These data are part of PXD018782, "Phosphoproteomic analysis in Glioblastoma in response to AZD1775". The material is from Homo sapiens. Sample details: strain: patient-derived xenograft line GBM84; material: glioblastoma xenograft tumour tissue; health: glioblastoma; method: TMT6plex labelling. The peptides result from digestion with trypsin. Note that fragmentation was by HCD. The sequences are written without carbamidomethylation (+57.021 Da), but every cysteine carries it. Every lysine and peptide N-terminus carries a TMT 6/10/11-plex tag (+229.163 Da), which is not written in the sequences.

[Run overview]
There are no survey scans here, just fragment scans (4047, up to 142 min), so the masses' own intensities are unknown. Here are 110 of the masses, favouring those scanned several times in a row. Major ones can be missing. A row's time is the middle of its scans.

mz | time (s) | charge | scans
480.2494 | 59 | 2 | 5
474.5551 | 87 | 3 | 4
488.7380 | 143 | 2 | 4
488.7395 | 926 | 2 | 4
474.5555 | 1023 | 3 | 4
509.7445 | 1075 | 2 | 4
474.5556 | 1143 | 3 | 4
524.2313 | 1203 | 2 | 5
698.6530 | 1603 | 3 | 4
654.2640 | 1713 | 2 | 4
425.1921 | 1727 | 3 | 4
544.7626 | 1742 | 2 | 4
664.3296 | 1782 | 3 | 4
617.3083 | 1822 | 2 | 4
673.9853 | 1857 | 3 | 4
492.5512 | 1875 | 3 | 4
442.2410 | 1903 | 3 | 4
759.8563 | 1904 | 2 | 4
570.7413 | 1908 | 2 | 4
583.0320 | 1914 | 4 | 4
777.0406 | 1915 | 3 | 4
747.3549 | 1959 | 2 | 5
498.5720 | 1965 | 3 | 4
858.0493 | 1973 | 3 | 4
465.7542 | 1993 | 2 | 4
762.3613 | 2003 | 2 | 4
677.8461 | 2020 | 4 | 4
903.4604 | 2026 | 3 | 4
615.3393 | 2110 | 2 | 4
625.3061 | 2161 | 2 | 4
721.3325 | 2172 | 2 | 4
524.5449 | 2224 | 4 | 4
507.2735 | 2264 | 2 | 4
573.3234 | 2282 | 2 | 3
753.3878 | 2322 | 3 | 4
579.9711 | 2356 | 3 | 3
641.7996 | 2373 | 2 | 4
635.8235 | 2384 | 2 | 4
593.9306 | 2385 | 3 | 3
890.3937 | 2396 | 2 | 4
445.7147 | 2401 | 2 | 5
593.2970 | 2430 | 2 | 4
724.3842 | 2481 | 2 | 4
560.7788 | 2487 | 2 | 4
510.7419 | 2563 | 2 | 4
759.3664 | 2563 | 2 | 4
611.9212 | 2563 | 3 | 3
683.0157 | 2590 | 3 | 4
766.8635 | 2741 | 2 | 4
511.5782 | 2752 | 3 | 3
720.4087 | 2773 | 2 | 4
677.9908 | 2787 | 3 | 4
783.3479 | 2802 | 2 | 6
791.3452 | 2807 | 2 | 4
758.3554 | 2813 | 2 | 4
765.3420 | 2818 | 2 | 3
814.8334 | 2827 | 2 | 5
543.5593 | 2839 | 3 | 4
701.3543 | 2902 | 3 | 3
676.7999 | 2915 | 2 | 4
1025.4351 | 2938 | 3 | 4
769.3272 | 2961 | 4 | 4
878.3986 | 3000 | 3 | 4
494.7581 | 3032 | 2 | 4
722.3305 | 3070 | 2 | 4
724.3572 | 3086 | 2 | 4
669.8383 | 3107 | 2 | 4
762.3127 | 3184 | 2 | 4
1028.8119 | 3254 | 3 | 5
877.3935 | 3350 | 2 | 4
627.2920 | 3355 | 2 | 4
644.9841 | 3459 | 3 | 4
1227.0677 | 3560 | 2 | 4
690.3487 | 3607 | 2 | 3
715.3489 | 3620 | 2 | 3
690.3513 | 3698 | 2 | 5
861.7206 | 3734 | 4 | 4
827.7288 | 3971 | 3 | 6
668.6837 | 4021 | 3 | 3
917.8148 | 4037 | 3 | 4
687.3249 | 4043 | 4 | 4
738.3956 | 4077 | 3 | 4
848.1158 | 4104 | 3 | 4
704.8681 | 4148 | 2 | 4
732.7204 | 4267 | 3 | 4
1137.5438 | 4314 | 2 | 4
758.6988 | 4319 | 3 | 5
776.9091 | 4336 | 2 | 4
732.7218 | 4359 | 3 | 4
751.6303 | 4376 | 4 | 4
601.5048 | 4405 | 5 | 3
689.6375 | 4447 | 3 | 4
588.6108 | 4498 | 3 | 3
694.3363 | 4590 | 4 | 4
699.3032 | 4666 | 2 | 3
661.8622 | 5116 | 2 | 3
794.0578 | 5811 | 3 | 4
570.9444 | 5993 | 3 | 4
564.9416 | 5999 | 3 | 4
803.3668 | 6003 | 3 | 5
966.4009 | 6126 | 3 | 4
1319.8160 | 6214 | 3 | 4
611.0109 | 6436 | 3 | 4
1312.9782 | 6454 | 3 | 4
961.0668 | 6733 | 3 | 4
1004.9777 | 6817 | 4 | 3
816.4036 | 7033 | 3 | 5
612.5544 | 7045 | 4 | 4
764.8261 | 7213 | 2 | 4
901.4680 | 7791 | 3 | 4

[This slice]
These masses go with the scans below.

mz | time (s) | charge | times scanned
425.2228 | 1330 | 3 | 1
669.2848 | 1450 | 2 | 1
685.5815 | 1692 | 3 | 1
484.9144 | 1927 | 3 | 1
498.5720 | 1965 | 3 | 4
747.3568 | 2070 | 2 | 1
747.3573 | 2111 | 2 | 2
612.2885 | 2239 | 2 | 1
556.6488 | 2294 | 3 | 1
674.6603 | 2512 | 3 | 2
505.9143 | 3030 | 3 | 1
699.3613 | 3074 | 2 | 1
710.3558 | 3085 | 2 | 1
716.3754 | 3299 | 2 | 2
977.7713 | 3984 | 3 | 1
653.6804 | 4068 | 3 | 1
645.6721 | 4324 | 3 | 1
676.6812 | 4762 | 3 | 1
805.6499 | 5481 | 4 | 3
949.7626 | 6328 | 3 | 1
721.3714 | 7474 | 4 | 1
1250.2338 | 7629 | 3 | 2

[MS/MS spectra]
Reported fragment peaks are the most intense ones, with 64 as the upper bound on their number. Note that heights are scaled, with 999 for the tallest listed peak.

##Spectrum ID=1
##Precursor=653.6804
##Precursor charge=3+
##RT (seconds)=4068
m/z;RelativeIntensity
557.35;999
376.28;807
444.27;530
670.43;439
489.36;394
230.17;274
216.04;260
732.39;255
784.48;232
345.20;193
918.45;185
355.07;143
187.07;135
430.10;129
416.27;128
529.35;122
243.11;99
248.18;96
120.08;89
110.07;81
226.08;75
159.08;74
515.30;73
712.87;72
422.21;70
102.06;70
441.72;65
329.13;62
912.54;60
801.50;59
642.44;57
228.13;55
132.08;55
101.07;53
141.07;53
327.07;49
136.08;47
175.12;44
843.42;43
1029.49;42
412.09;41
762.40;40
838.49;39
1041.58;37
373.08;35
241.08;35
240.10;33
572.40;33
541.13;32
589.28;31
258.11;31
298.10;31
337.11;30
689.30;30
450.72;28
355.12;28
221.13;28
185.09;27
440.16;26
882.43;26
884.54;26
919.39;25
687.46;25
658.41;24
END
Labelled peaks: 376.28 is y1 +K | 489.36 is y2 +I | 732.39 is y3 +Y[Phospho] | 918.45 is y5 +GE | 345.20 is b1 +D | 444.27 is b2 +V | 557.35 is b3 +I | 670.43 is b4 +I | 784.48 is b5 +N | 912.54 is b6 +Q | 1041.58 is b7 +E | 843.42 is y4-H2O | 422.21 is y4-H2O++ | 450.72 is y5-H2O++ | 1029.49 is y6-H2O | 416.27 is a2 | 529.35 is a3 | 642.44 is a4 | 884.54 is a6 | 159.08 is int(EG-CO) | 187.07 is int(EG) | 228.13 is int(IN) | 240.10 is int(QE-H2O) | 243.11 is int(NQ) | 258.11 is int(QE) | 355.07 is int(EY[Phospho]-H2O) | 373.08 is int(EY[Phospho]) | 412.09 is int(GEY[Phospho]-H2O) | 430.10 is int(GEY[Phospho]) | 101.07 is Imm-Q | 102.06 is Imm-E | 136.08 is Imm-Y | 216.04 is Imm-Y(ph) | 230.17 is tag ion
Leading candidate: DVIINQEGEY[Phospho]IK, 99%

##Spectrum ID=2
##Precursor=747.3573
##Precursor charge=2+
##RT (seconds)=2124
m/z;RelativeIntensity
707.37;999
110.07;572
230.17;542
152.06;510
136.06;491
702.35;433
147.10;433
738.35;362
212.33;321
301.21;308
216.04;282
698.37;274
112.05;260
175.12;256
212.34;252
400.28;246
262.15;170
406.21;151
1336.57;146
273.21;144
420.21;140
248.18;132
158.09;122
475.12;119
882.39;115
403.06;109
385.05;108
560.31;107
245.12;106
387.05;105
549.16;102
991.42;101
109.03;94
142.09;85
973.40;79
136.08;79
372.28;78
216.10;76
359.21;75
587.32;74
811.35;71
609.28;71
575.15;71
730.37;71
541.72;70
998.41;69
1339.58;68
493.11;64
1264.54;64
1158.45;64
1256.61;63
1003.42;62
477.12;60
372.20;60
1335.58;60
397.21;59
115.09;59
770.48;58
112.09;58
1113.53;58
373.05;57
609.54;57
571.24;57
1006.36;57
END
Labelled peaks: 175.12 is y1 +R | 262.15 is y2 +S | 301.21 is b1 +A | 400.28 is b2 +V | 560.31 is b3 +C | 991.42 is b6 +STY[Phospho] | 158.09 is y1-NH3 | 245.12 is y2-NH3 | 372.20 is y3-H2O | 730.37 is b5-H2O | 973.40 is b6-H2O | 273.21 is a1 | 372.28 is a2 | 698.37 is p-H3PO4++ | 738.35 is p-H2O++ | 112.09 is Imm-R-NH3 | 136.08 is Imm-Y | 216.04 is Imm-Y(ph) | 230.17 is tag ion
Leading candidate: AVCSTY[Phospho]LQSR, 85% or AVCS[Phospho]TYLQSR, 10%
Too few site-determining ions to place the modification firmly.

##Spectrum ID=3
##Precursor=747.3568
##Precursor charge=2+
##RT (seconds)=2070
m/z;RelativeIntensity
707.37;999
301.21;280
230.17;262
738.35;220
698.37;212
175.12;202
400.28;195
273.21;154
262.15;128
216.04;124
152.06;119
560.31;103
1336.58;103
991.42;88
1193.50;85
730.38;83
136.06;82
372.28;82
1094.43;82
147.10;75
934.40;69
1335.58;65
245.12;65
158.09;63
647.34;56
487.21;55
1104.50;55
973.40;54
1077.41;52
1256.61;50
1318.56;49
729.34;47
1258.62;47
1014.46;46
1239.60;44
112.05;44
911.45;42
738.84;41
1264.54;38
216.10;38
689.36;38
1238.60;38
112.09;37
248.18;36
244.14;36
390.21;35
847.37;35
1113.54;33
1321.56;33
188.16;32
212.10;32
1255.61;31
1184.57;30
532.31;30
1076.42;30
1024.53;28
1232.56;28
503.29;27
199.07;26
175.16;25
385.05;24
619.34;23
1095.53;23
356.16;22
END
Same precursor as scan 2. Recurring here: scan 2's b1, b2, b3, b6, y1 and y2.
Labelled peaks: 175.12 is y1 +R | 262.15 is y2 +S | 390.21 is y3 +Q | 503.29 is y4 +L | 847.37 is y6 +TY[Phospho] | 934.40 is y7 +S | 1094.43 is y8 +C | 1193.50 is y9 +V | 301.21 is b1 +A | 400.28 is b2 +V | 560.31 is b3 +C | 647.34 is b4 +S | 991.42 is b6 +TY[Phospho] | 1104.50 is b7 +L | 1232.56 is b8 +Q | 158.09 is y1-NH3 | 244.14 is y2-H2O | 245.12 is y2-NH3 | 1076.42 is y8-H2O | 1077.41 is y8-NH3 | 730.38 is b5-H2O | 973.40 is b6-H2O | 273.21 is a1 | 372.28 is a2 | 532.31 is a3 | 619.34 is a4 | 698.37 is p-H3PO4++ | 738.35 is p-H2O++ | 738.84 is p-NH3++ | 216.10 is int(QS) | 112.09 is Imm-R-NH3 | 216.04 is Imm-Y(ph) | 230.17 is tag ion
Leading candidate: AVCSTY[Phospho]LQSR, 99%

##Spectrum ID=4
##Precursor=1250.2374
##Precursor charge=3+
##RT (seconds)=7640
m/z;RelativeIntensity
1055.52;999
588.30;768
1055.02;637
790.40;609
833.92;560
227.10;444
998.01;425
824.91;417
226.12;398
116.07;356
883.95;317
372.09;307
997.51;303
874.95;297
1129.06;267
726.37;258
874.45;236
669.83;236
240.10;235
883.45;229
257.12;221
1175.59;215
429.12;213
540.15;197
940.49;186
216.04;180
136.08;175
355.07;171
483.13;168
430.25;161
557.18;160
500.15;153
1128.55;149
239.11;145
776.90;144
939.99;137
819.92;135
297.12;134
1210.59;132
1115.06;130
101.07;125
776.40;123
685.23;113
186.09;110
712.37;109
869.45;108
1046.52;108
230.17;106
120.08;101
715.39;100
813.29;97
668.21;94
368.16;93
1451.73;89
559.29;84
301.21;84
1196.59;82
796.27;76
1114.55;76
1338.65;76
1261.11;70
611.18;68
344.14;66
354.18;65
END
Labelled peaks: 116.07 is y1 +P | 301.21 is b1 +A | 430.25 is b2 +E | 559.29 is b3 +E | 715.39 is b4 +R | 1175.59 is b8 | 588.30 is b8++ | 1338.65 is b9 +Y | 669.83 is b9++ | 1451.73 is b10 +L | 726.37 is b10++ | 790.40 is b11++ +Q | 833.92 is b12++ +S | 883.45 is b13++ +V | 939.99 is b14++ +L | 997.51 is b15++ +D | 1055.02 is b16++ +D | 1128.55 is b17++ +F | 226.12 is y2-H2O | 227.10 is y2-NH3 | 354.18 is y3-H2O | 824.91 is b12-H2O++ | 874.45 is b13-H2O++ | 1046.52 is b16-NH3++ | 186.09 is int(GQ) | 257.12 is int(QQ) | 344.14 is int(LDD) | 372.09 is int(QY[Phospho]) | 429.12 is int(GQY[Phospho]) | 500.15 is int(QY[Phospho]Q) | 557.18 is int(GQY[Phospho]Q) | 101.07 is Imm-Q | 120.08 is Imm-F | 136.08 is Imm-Y | 216.04 is Imm-Y(ph) | 230.17 is tag ion | 874.95 is b13-H2O++ isotope | 883.95 is b13++ isotope | 940.49 is b14++ isotope | 998.01 is b15++ isotope | 1055.52 is b16++ isotope | 1129.06 is b17++ isotope
Leading candidate: AEERPTFDYLQSVLDDFYTATEGQY[Phospho]QQQP, 60% or AEERPTFDYLQSVLDDFY[Phospho]TATEGQYQQQP, 35%
Too few site-determining ions to place the modification firmly.

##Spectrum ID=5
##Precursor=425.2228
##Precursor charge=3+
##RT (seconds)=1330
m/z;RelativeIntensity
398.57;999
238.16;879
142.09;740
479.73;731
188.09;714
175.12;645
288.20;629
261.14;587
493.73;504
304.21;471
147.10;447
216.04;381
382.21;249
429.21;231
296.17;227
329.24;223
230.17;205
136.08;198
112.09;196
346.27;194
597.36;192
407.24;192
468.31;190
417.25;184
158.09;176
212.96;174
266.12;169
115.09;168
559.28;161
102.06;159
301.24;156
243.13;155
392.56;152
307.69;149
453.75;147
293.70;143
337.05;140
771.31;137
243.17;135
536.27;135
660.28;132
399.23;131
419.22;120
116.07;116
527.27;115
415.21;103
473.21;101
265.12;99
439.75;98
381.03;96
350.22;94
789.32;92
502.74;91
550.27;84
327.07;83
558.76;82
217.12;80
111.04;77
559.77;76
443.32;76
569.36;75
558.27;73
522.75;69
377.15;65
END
Labelled peaks: 175.12 is y1 +R | 288.20 is y2 +L | 417.25 is y3 +E | 660.28 is y4 +Y[Phospho] | 789.32 is y5 +E | 473.21 is y6++ +R | 329.24 is b1 +V | 243.17 is b2++ +R | 307.69 is b3++ +E | 429.21 is b4++ +Y[Phospho] | 493.73 is b5++ +E | 550.27 is b6++ +L | 158.09 is y1-NH3 | 399.23 is y3-H2O | 771.31 is y5-H2O | 468.31 is b2-NH3 | 597.36 is b3-NH3 | 301.24 is a1 | 392.56 is p-H3PO4+++ | 419.22 is p-H2O+++ | 102.06 is Imm-E | 112.09 is Imm-R-NH3 | 136.08 is Imm-Y | 216.04 is Imm-Y(ph) | 230.17 is tag ion
Leading candidate: VREY[Phospho]ELR, 99%

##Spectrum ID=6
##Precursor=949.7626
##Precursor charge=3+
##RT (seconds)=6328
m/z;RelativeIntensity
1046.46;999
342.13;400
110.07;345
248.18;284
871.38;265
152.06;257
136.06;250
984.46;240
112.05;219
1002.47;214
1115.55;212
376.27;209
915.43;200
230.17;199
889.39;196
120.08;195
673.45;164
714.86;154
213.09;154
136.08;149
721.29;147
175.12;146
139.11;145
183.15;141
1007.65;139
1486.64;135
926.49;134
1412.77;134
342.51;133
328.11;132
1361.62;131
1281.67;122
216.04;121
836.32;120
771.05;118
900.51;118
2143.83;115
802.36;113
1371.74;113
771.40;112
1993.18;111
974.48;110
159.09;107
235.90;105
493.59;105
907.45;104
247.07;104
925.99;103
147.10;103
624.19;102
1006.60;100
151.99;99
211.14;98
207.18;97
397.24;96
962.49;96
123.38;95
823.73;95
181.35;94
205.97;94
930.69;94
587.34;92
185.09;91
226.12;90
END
Labelled peaks: 175.12 is y1 +R | 721.29 is y5 | 836.32 is y6 +D | 1046.46 is y8 +PL | 1486.64 is y12 | 802.36 is b4 | 889.39 is b5 +S | 1002.47 is b6 +I | 1115.55 is b7 +I | 1361.62 is b9 +MD | 871.38 is b5-H2O | 984.46 is b6-H2O | 974.48 is a6 | 328.11 is int(DPD) | 342.13 is int(PDE) | 136.08 is Imm-Y | 216.04 is Imm-Y(ph) | 230.17 is tag ion
Leading candidate: TDY[Phospho]LSIIMDPDEVPLDEQCER, 90%

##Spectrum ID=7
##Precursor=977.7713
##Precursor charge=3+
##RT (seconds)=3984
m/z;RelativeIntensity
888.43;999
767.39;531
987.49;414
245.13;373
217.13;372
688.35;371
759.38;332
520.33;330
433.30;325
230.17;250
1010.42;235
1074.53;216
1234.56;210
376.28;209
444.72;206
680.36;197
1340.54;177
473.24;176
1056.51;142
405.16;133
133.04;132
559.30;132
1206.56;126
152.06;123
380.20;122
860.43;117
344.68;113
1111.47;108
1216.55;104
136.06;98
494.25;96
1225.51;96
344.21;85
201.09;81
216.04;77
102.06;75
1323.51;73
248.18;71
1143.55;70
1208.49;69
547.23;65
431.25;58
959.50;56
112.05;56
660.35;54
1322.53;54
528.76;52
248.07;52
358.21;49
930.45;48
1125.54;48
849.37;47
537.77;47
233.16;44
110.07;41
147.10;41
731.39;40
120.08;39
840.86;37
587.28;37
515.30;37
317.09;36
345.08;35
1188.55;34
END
Labelled peaks: 376.28 is y1 +K | 433.30 is y2 +G | 520.33 is y3 +S | 680.36 is y4 +C | 767.39 is y5 +S | 1010.42 is y6 +Y[Phospho] | 1111.47 is y7 +T | 1225.51 is y8 +N | 1340.54 is y9 +D | 849.37 is y12++ +PFI | 344.21 is b1 +N | 431.25 is b2 +S | 559.30 is b3 +Q | 688.35 is b4 +E | 759.38 is b5 +A | 888.43 is b6 +E | 987.49 is b7 +V | 1074.53 is b8 +S | 1234.56 is b9 +C | 547.23 is y7-H2O++ | 1208.49 is y8-NH3 | 1322.53 is y9-H2O | 1323.51 is y9-NH3 | 840.86 is y12-NH3++ | 1056.51 is b8-H2O | 1216.55 is b9-H2O | 660.35 is a4 | 731.39 is a5 | 860.43 is a6 | 959.50 is a7 | 1206.56 is a9 | 201.09 is int(EA) | 217.13 is int(PF-CO) | 245.13 is int(PF) | 248.07 is int(SC) | 317.09 is int(TY[Phospho]-CO) | 345.08 is int(TY[Phospho]) | 358.21 is int(PFI) | 405.16 is int(CPF) | 473.24 is int(PFID) | 587.28 is int(PFIDN) | 102.06 is Imm-E | 120.08 is Imm-F | 133.04 is Imm-C(cam) | 216.04 is Imm-Y(ph) | 230.17 is tag ion
Leading candidate: NSQEAEVSCPFIDNTY[Phospho]SCSGK, 99%

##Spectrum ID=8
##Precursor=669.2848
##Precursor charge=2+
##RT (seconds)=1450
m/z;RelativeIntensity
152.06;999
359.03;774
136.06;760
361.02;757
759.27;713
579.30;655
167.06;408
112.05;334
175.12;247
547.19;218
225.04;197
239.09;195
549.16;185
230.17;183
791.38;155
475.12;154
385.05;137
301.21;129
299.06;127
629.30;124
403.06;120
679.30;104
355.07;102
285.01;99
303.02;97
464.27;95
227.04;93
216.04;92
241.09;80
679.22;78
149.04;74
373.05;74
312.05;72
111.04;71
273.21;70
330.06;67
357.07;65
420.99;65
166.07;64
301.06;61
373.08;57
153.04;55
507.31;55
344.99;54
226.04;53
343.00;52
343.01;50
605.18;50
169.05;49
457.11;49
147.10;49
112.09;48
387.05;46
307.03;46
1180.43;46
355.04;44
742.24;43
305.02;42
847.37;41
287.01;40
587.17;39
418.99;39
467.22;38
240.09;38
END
Labelled peaks: 175.12 is y1 +R | 547.19 is y3 +Y[Phospho]E | 759.27 is y5 +PD | 301.21 is b1 +A | 464.27 is b2 +Y | 579.30 is b3 +D | 791.38 is b5 +PD | 742.24 is y5-NH3 | 273.21 is a1 | 112.09 is Imm-R-NH3 | 216.04 is Imm-Y(ph) | 230.17 is tag ion
Leading candidate: AYDPDY[Phospho]ER, 99%

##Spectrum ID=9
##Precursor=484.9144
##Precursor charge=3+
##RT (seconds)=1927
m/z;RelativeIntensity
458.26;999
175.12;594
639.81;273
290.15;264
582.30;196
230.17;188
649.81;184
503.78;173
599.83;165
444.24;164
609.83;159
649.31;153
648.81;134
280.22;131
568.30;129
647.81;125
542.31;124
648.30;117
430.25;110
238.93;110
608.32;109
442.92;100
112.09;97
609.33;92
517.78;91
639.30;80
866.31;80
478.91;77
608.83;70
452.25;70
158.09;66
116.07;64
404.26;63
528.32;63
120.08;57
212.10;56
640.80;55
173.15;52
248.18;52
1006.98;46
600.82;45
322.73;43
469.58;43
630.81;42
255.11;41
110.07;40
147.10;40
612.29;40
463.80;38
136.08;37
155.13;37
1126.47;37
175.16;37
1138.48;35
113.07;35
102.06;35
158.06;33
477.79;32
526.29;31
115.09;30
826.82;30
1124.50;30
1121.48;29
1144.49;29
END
Labelled peaks: 175.12 is y1 +R | 290.15 is y2 +D | 866.31 is y6 | 322.73 is b2++ +KG | 444.24 is b3++ +Y[Phospho] | 517.78 is b4++ +F | 582.30 is b5++ +E | 639.81 is b6++ +D | 158.09 is y1-NH3 | 630.81 is b6-H2O++ | 452.25 is p-H3PO4+++ | 478.91 is p-H2O+++ | 102.06 is Imm-E | 112.09 is Imm-R-NH3 | 120.08 is Imm-F | 136.08 is Imm-Y | 230.17 is tag ion
Leading candidate: KGY[Phospho]FEDR, 99%

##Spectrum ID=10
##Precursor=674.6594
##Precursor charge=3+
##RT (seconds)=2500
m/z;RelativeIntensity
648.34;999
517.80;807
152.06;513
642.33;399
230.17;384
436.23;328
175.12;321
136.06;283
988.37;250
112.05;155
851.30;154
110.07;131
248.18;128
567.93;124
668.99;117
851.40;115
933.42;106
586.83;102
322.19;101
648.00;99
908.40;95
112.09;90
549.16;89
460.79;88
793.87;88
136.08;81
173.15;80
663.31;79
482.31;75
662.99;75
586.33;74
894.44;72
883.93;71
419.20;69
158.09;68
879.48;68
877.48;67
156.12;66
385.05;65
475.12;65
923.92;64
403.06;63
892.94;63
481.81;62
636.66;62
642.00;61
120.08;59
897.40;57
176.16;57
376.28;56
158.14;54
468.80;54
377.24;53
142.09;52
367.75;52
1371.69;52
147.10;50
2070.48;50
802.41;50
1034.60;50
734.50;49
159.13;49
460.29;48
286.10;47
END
Labelled peaks: 175.12 is y1 +R | 322.19 is y2 +F | 436.23 is y3 +N | 851.30 is y6 +GY[Phospho]D | 988.37 is y7 +H | 377.24 is b1 +F | 734.50 is b2 +K | 367.75 is b2++ | 460.29 is b4++ +AN | 1034.60 is b5 +D | 517.80 is b5++ | 586.33 is b6++ +H | 793.87 is b9++ +GY[Phospho]D | 158.09 is y1-NH3 | 419.20 is y3-NH3 | 642.00 is p-H3PO4+++ | 668.99 is p-NH3+++ | 110.07 is Imm-H | 112.09 is Imm-R-NH3 | 120.08 is Imm-F | 136.08 is Imm-Y | 230.17 is tag ion | 586.83 is b6++ isotope
Leading candidate: FKANDHGY[Phospho]DNFR, 99%

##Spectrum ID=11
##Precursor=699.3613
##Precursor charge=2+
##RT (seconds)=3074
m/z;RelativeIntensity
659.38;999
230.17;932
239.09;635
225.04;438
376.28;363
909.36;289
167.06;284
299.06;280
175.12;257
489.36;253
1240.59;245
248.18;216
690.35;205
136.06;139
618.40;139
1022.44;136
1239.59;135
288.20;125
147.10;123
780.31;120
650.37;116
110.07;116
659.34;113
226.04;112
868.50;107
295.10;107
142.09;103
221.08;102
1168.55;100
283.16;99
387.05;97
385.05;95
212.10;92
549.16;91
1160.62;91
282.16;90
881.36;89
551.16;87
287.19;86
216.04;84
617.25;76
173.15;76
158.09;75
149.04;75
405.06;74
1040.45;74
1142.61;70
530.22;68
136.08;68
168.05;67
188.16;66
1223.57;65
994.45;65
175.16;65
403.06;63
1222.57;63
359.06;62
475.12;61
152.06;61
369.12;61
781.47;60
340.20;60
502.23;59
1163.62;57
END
Labelled peaks: 376.28 is y1 +K | 489.36 is y2 +L | 618.40 is y3 +E | 781.47 is y4 +Y | 868.50 is y5 +S | 287.19 is b1 +G | 530.22 is b2 +Y[Phospho] | 617.25 is b3 +S | 780.31 is b4 +Y | 909.36 is b5 +E | 1022.44 is b6 +L | 502.23 is a2 | 881.36 is a5 | 994.45 is a6 | 650.37 is p-H3PO4++ | 690.35 is p-H2O++ | 136.08 is Imm-Y | 216.04 is Imm-Y(ph) | 230.17 is tag ion
Leading candidate: GY[Phospho]SYELK, 99%

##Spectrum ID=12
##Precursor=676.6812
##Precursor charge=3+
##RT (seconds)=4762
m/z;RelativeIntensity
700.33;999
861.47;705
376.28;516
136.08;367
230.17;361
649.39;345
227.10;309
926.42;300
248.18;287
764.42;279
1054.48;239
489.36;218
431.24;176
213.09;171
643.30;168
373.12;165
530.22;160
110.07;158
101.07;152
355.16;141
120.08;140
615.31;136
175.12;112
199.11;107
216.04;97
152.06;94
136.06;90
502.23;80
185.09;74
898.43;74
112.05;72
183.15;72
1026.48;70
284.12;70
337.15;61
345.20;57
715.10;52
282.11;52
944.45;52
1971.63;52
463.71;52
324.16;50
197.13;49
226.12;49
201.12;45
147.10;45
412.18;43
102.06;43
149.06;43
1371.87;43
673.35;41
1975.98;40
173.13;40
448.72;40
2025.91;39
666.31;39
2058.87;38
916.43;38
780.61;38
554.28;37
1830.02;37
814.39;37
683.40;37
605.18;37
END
Labelled peaks: 376.28 is y1 +K | 489.36 is y2 +L | 649.39 is y3 +C | 764.42 is y4 +D | 861.47 is y5 +P | 431.24 is y5++ | 530.22 is b2 +GY[Phospho] | 643.30 is b3 +L | 700.33 is b4 +G | 926.42 is b6 +PE | 1054.48 is b7 +Q | 502.23 is a2 | 615.31 is a3 | 898.43 is a6 | 1026.48 is a7 | 185.09 is int(PD-CO) | 199.11 is int(PE-CO) | 213.09 is int(PD) | 227.10 is int(PE) | 284.12 is int(GPE) | 337.15 is int(PEQ-H2O) | 355.16 is int(PEQ) | 373.12 is int(PDC) | 412.18 is int(GPEQ) | 101.07 is Imm-Q | 102.06 is Imm-E | 136.08 is Imm-Y | 216.04 is Imm-Y(ph) | 230.17 is tag ion
Leading candidate: GY[Phospho]LGPEQLPDCLK, 99%

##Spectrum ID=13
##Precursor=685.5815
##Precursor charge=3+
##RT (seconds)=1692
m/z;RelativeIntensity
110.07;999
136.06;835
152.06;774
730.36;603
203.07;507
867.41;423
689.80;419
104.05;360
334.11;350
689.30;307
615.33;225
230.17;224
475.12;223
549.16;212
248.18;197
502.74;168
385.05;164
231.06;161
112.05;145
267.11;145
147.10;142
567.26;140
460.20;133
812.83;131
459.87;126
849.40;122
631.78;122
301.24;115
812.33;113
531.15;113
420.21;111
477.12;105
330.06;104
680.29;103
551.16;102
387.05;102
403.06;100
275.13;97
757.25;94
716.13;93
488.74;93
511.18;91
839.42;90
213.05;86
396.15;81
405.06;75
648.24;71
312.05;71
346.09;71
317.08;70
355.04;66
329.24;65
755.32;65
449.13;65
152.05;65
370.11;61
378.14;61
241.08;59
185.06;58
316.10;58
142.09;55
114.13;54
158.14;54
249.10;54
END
Labelled peaks: 329.24 is b1 +V | 615.33 is b4 +NGD | 730.36 is b5 +D | 867.41 is b6 +H | 502.74 is b7++ +H | 567.26 is b8++ +E | 631.78 is b9++ +E | 689.30 is b10++ +D | 812.33 is b12++ +MD | 203.07 is y2-H3PO4 | 334.11 is y3-H3PO4 | 449.13 is y4-H3PO4 | 849.40 is b6-H2O | 680.29 is b10-H2O++ | 301.24 is a1 | 839.42 is a6 | 231.06 is int(DD) | 249.10 is int(HE-H2O) | 267.11 is int(HE) | 275.13 is int(HH) | 378.14 is int(HEE-H2O) | 396.15 is int(HEE) | 511.18 is int(HEED) | 104.05 is Imm-M | 110.07 is Imm-H | 230.17 is tag ion | 689.80 is b10++ isotope | 812.83 is b12++ isotope
Leading candidate: VNGDDHHEEDMDMS[Phospho]D, 99%

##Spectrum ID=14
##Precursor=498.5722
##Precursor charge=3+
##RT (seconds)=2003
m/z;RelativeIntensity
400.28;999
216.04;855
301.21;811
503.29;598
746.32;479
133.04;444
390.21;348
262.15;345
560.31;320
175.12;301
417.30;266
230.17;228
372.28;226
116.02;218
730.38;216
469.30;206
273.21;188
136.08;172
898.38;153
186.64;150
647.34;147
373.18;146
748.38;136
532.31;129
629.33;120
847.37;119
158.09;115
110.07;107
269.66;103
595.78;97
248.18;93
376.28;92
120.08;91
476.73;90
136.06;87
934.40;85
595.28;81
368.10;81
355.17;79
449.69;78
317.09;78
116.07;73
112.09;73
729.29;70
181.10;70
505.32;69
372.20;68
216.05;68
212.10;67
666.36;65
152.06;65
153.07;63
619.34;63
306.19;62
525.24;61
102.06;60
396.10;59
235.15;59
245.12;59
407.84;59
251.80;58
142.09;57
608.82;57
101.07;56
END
The same neutral mass as scan 3, at another charge. The peaks in common include that scan's b3, b4, y1, y2, y3, y4, y6 and y7.
Labelled peaks: 175.12 is y1 +R | 262.15 is y2 +S | 390.21 is y3 +Q | 503.29 is y4 +L | 746.32 is y5 +Y[Phospho] | 847.37 is y6 +T | 934.40 is y7 +S | 301.21 is b1 +A | 400.28 is b2 +V | 560.31 is b3 +C | 647.34 is b4 +S | 748.38 is b5 +T | 158.09 is y1-NH3 | 245.12 is y2-NH3 | 372.20 is y3-H2O | 373.18 is y3-NH3 | 729.29 is y5-NH3 | 629.33 is b4-H2O | 730.38 is b5-H2O | 273.21 is a1 | 372.28 is a2 | 532.31 is a3 | 619.34 is a4 | 101.07 is Imm-Q | 112.09 is Imm-R-NH3 | 133.04 is Imm-C(cam) | 136.08 is Imm-Y | 216.04 is Imm-Y(ph) | 230.17 is tag ion
Leading candidate: AVCSTY[Phospho]LQSR, 99%

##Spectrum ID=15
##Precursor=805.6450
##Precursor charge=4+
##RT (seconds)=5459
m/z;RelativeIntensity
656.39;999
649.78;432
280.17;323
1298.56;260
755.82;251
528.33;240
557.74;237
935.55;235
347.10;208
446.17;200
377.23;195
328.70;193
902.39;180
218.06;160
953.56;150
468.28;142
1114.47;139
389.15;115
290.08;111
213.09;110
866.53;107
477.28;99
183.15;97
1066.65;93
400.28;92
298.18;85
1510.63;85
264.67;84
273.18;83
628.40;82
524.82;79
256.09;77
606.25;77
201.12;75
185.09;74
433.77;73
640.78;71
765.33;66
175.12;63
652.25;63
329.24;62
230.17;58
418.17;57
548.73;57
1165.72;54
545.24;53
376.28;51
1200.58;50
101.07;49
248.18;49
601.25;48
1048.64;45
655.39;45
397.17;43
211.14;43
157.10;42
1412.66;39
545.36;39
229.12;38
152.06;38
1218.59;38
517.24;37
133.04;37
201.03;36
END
Labelled peaks: 175.12 is y1 +R | 652.25 is y4 +Y[Phospho]SF | 765.33 is y5 +L | 902.39 is y6 +H | 1114.47 is y8 +PD | 557.74 is y8++ | 601.25 is y9++ +S | 1298.56 is y10 +P | 649.78 is y10++ | 1510.63 is y12 +PD | 755.82 is y12++ | 329.24 is b1 +V | 400.28 is b2 +A | 528.33 is b3 +Q | 656.39 is b4 +Q | 866.53 is b6 +PL | 953.56 is b7 +S | 1066.65 is b8 +L | 1165.72 is b9 +V | 548.73 is y8-H2O++ | 640.78 is y10-H2O++ | 935.55 is b7-H2O | 1048.64 is b8-H2O | 628.40 is a4 | 157.10 is int(VG) | 183.15 is int(PL-CO) | 185.09 is int(PS) | 201.12 is int(LS) | 211.14 is int(PL) | 213.09 is int(PD) | 218.06 is int(GC) | 229.12 is int(EV) | 280.17 is int(PLS-H2O) | 290.08 is int(CE) | 298.18 is int(PLS) | 347.10 is int(GCE) | 389.15 is int(CEV) | 397.17 is int(PDPS) | 446.17 is int(VGCE) | 101.07 is Imm-Q | 133.04 is Imm-C(cam) | 230.17 is tag ion
Leading candidate: VAQQPLSLVGCEVVPDPSPDHLY[Phospho]SFR, 90%

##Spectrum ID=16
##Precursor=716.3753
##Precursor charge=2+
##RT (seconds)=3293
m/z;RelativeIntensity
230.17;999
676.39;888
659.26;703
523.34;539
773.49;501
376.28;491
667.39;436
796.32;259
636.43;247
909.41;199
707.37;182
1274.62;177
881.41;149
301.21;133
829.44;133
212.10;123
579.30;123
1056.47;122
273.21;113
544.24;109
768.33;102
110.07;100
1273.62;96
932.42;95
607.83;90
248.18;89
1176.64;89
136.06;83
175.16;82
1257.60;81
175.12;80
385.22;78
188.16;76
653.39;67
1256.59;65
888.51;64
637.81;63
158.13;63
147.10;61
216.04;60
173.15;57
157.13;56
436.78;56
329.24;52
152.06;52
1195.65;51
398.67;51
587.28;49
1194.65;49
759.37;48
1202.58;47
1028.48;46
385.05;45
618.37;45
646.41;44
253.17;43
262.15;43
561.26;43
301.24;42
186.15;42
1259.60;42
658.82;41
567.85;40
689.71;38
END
Labelled peaks: 376.28 is y1 +K | 523.34 is y2 +F | 636.43 is y3 +L | 773.49 is y4 +H | 888.51 is y5 +D | 301.21 is b1 +A | 544.24 is b2 +Y[Phospho] | 659.26 is b3 +D | 796.32 is b4 +H | 398.67 is b4++ | 909.41 is b5 +L | 1056.47 is b6 +F | 273.21 is a1 | 768.33 is a4 | 881.41 is a5 | 1028.48 is a6 | 667.39 is p-H3PO4++ | 707.37 is p-H2O++ | 110.07 is Imm-H | 216.04 is Imm-Y(ph) | 230.17 is tag ion
Leading candidate: AY[Phospho]DHLFK, 99%

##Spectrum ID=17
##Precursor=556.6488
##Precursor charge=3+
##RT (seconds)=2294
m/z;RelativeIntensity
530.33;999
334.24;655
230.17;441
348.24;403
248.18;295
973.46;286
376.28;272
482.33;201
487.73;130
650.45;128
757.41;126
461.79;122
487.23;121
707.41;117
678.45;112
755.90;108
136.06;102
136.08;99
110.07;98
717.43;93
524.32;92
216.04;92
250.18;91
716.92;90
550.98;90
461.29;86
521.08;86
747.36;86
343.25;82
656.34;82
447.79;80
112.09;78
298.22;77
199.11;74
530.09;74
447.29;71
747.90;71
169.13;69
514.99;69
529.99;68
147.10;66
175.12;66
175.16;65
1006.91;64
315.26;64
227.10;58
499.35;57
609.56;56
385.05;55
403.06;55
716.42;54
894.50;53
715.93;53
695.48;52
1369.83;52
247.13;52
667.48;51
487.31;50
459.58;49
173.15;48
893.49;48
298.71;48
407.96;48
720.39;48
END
Labelled peaks: 376.28 is y1 +K | 747.36 is y3 +Y[Phospho]Q | 973.46 is y5 +PE | 487.23 is y5++ | 343.25 is b1 +I | 499.35 is b2 +R | 250.18 is b2++ | 298.71 is b3++ +P | 695.48 is b4 +V | 348.24 is b4++ | 461.29 is b6++ +PE | 487.31 is y2-NH3 | 482.33 is b2-NH3 | 678.45 is b4-NH3 | 315.26 is a1 | 667.48 is a4 | 550.98 is p-NH3+++ | 112.09 is Imm-R-NH3 | 136.08 is Imm-Y | 216.04 is Imm-Y(ph) | 230.17 is tag ion | 487.73 is y5++ isotope
Leading candidate: IRPVPEY[Phospho]QK, 99%

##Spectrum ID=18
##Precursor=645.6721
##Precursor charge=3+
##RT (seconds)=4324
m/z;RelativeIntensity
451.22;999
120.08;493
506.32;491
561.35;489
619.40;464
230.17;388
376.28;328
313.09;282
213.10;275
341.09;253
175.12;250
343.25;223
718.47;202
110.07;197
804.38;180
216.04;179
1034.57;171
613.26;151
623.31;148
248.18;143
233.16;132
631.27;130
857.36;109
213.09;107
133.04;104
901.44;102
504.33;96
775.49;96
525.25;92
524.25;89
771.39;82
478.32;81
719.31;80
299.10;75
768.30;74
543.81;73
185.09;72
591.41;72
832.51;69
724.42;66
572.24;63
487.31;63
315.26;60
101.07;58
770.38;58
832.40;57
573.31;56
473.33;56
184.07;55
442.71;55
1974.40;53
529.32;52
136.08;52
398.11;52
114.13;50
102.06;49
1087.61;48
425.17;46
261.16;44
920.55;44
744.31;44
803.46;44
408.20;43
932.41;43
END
Labelled peaks: 376.28 is y1 +K | 504.33 is y2 +Q | 561.35 is y3 +G | 804.38 is y4 +Y[Phospho] | 901.44 is y5 +P | 451.22 is y5++ | 343.25 is b1 +L | 506.32 is b2 +Y | 619.40 is b3 +I | 718.47 is b4 +V | 775.49 is b5 +G | 832.51 is b6 +G | 1034.57 is b8 +SD | 487.31 is y2-NH3 | 442.71 is y5-NH3++ | 572.24 is y8-NH3++ | 315.26 is a1 | 478.32 is a2 | 591.41 is a3 | 185.09 is int(DP-CO) | 213.09 is int(DP) | 313.09 is int(PY[Phospho]-CO) | 341.09 is int(PY[Phospho]) | 398.11 is int(PY[Phospho]G) | 101.07 is Imm-Q | 136.08 is Imm-Y | 216.04 is Imm-Y(ph) | 230.17 is tag ion
Leading candidate: LYIVGGSDPY[Phospho]GQK, 99%

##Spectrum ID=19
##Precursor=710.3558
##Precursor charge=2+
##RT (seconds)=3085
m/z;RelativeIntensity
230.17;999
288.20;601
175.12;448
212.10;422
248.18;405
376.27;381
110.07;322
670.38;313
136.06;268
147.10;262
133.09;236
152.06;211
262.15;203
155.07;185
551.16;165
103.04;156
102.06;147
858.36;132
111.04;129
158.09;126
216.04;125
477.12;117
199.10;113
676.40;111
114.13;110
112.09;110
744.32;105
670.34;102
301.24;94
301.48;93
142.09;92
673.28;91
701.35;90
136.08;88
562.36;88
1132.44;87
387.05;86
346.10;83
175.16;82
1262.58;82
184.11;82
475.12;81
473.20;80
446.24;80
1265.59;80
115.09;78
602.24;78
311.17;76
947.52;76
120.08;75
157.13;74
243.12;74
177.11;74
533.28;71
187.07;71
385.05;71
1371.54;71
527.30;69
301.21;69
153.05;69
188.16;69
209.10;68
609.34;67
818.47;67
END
Labelled peaks: 376.27 is y1 +K | 562.36 is y2 +W | 676.40 is y3 +N | 818.47 is y5 +AA | 947.52 is y6 +E | 473.20 is b1 +Y[Phospho] | 602.24 is b2 +E | 673.28 is b3 +A | 744.32 is b4 +A | 858.36 is b5 +N | 701.35 is p-H2O++ | 102.06 is Imm-E | 136.08 is Imm-Y | 216.04 is Imm-Y(ph) | 230.17 is tag ion
Leading candidate: Y[Phospho]EAANWK, 90%

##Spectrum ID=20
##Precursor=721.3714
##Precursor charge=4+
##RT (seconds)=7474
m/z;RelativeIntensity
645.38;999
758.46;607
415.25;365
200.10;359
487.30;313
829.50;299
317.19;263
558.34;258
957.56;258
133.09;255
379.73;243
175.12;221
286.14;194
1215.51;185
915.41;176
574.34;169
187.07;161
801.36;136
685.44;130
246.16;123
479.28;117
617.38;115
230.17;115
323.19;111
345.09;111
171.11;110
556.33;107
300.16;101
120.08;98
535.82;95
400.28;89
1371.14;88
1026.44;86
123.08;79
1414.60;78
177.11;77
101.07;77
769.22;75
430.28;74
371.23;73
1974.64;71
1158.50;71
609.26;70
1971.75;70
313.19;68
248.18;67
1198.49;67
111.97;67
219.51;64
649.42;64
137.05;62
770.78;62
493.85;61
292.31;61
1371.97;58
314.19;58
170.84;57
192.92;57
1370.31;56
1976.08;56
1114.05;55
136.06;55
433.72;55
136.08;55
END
Labelled peaks: 175.12 is y1 +R | 246.16 is y2 +A | 317.19 is y3 +A | 430.28 is y4 +I | 558.34 is y6 +AG | 801.36 is y7 +Y[Phospho] | 915.41 is y8 +N | 1158.50 is y10 +NE | 1215.51 is y11 +G | 1414.60 is y13 +AQ | 400.28 is b2 +AV | 574.34 is b4 +SS | 645.38 is b5 +A | 758.46 is b6 +I | 829.50 is b7 +A | 957.56 is b8 +Q | 1026.44 is y9-H2O | 1198.49 is y11-NH3 | 556.33 is b4-H2O | 617.38 is a5 | 171.11 is int(LG) | 187.07 is int(GE) | 200.10 is int(AQ) | 286.14 is int(GEV) | 300.16 is int(LGE) | 313.19 is int(IAQ) | 101.07 is Imm-Q | 136.08 is Imm-Y | 230.17 is tag ion
Leading candidate: AVSSAIAQLLGEVAQGNENY[Phospho]AGIAAR, 99%

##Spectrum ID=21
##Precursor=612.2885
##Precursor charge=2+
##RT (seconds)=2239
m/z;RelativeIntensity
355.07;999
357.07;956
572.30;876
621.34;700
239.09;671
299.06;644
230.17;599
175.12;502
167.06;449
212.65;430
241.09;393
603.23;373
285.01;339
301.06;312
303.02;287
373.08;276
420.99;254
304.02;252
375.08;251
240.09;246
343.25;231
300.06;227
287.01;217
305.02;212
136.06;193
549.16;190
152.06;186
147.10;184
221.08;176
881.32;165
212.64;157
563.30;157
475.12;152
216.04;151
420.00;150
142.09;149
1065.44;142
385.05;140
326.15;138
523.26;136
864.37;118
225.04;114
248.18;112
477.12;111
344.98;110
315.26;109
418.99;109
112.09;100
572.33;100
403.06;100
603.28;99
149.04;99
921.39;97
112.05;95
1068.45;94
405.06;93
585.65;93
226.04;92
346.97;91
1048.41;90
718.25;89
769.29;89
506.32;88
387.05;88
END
Labelled peaks: 175.12 is y1 +R | 603.23 is y4 +Y[Phospho]GQ | 718.25 is y5 +D | 881.32 is y6 +Y | 343.25 is b1 +L | 506.32 is b2 +Y | 621.34 is b3 +D | 864.37 is b4 +Y[Phospho] | 921.39 is b5 +G | 315.26 is a1 | 563.30 is p-H3PO4++ | 603.28 is p-H2O++ | 112.09 is Imm-R-NH3 | 216.04 is Imm-Y(ph) | 230.17 is tag ion
Leading candidate: LYDY[Phospho]GQR, 99%

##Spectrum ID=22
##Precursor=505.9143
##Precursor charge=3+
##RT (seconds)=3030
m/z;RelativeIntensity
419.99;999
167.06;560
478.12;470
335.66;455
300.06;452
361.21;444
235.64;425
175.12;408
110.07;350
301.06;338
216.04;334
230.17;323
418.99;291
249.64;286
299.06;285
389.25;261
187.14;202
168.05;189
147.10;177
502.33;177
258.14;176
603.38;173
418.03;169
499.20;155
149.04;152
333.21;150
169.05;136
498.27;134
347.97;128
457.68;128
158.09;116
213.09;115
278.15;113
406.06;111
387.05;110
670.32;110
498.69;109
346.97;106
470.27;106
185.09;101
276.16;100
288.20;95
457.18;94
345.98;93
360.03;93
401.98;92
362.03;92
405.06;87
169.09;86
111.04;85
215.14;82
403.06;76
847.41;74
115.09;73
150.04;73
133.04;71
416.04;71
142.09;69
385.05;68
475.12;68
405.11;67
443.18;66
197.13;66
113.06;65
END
Labelled peaks: 175.12 is y1 +R | 288.20 is y2 +L | 389.25 is y3 +T | 502.33 is y4 +L | 603.38 is y5 +T | 361.21 is b1 +M | 498.27 is b2 +H | 249.64 is b2++ | 278.15 is b3++ +G | 670.32 is b4 +D | 335.66 is b4++ | 457.18 is b5++ +Y[Phospho] | 158.09 is y1-NH3 | 498.69 is b6-H2O++ | 333.21 is a1 | 470.27 is a2 | 110.07 is Imm-H | 216.04 is Imm-Y(ph) | 230.17 is tag ion
Leading candidate: MHGDY[Phospho]TLTLR, 99%

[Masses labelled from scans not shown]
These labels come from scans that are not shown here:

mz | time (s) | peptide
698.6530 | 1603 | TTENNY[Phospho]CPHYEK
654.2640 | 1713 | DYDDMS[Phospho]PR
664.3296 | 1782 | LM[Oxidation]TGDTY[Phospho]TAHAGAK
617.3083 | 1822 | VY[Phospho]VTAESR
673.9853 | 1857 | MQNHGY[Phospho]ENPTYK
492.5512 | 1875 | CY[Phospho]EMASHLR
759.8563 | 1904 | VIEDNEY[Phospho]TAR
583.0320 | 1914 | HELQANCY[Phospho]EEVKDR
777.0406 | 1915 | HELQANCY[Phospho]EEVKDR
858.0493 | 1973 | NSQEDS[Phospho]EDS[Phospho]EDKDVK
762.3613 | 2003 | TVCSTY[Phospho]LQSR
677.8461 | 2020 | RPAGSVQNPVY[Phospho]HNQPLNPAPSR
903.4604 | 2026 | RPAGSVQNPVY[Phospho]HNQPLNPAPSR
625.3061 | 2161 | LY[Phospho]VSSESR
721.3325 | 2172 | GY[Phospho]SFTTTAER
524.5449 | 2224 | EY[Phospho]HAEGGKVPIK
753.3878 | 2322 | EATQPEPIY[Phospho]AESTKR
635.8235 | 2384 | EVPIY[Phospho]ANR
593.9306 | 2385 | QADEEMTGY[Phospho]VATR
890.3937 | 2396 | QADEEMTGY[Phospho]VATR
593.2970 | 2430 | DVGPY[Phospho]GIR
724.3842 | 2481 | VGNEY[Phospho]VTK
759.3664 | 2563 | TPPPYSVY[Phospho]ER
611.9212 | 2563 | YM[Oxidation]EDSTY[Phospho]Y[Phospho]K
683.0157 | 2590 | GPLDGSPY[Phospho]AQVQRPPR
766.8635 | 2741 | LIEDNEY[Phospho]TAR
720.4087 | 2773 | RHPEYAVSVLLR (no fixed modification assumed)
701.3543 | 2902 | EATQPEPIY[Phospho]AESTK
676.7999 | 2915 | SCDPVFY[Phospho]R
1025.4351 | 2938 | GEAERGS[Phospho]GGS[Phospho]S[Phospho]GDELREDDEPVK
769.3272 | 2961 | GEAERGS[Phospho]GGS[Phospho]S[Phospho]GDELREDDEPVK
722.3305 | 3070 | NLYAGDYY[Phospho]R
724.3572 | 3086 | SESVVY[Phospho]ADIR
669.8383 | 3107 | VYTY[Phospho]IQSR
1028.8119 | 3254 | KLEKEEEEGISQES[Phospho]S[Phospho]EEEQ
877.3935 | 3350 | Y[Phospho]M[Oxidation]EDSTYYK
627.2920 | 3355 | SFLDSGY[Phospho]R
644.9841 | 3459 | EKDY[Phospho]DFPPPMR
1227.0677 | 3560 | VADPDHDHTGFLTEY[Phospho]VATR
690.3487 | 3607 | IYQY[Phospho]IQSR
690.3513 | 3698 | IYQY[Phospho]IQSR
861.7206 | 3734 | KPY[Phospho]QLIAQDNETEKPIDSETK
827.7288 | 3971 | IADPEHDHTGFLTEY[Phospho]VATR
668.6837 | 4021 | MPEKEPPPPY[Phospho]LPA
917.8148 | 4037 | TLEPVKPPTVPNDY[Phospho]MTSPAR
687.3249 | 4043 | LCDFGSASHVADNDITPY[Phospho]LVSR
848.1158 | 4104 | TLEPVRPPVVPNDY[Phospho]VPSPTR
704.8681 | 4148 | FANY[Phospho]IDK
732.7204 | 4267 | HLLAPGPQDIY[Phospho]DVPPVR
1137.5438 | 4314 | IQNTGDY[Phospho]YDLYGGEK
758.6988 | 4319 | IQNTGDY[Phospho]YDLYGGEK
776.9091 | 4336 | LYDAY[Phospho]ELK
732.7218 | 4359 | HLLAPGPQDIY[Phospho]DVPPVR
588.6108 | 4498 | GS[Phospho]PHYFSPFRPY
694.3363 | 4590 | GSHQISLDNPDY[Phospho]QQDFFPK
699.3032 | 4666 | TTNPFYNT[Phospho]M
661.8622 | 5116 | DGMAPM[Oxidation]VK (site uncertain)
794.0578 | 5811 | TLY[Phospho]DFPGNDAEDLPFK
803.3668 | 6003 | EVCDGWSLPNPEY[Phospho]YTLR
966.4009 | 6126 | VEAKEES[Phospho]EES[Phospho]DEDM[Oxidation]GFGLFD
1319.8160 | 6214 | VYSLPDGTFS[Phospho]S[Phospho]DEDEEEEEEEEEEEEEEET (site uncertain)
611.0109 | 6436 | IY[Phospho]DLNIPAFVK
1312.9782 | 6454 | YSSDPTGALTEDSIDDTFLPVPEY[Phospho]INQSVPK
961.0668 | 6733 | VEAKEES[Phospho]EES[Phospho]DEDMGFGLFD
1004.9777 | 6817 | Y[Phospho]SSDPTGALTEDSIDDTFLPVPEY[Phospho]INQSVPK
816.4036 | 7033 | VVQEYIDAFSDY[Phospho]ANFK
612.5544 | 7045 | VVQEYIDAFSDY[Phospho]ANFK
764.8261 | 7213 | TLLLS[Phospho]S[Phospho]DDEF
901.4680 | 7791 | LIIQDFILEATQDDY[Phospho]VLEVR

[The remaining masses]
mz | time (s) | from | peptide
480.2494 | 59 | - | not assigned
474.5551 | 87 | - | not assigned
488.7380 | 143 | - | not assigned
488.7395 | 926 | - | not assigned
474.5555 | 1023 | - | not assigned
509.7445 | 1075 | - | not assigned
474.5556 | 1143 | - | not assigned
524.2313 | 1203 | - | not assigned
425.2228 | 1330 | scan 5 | VREY[Phospho]ELR
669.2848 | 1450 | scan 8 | AYDPDY[Phospho]ER
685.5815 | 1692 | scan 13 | VNGDDHHEEDMDMS[Phospho]D
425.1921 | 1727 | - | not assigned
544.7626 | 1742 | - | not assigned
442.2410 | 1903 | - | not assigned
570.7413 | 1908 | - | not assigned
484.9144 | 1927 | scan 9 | KGY[Phospho]FEDR
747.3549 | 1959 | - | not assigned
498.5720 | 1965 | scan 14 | AVCSTY[Phospho]LQSR
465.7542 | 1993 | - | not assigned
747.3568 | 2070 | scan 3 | AVCSTY[Phospho]LQSR
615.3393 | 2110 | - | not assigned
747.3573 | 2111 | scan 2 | AVCSTY[Phospho]LQSR (site uncertain)
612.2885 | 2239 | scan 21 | LYDY[Phospho]GQR
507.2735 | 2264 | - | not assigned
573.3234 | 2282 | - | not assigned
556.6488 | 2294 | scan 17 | IRPVPEY[Phospho]QK
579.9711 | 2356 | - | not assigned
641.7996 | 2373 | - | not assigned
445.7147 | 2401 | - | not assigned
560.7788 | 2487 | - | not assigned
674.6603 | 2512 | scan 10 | FKANDHGY[Phospho]DNFR
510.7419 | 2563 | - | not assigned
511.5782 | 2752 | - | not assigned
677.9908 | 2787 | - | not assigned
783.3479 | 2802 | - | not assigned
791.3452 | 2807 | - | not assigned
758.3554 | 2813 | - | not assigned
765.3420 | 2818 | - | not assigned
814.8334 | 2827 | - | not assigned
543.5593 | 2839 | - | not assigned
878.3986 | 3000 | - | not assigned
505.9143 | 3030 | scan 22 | MHGDY[Phospho]TLTLR
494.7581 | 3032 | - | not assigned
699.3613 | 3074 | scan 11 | GY[Phospho]SYELK
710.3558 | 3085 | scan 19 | Y[Phospho]EAANWK
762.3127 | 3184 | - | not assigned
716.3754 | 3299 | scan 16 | AY[Phospho]DHLFK
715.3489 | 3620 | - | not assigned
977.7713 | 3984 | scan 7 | NSQEAEVSCPFIDNTY[Phospho]SCSGK
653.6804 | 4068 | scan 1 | DVIINQEGEY[Phospho]IK
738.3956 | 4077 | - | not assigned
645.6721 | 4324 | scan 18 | LYIVGGSDPY[Phospho]GQK
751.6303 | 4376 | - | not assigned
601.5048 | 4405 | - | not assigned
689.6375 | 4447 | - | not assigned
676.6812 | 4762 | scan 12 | GY[Phospho]LGPEQLPDCLK
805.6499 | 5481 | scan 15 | VAQQPLSLVGCEVVPDPSPDHLY[Phospho]SFR
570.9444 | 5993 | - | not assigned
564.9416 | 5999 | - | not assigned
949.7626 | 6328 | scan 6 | TDY[Phospho]LSIIMDPDEVPLDEQCER
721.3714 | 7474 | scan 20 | AVSSAIAQLLGEVAQGNENY[Phospho]AGIAAR
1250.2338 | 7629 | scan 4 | AEERPTFDYLQSVLDDFYTATEGQY[Phospho]QQQP (site uncertain)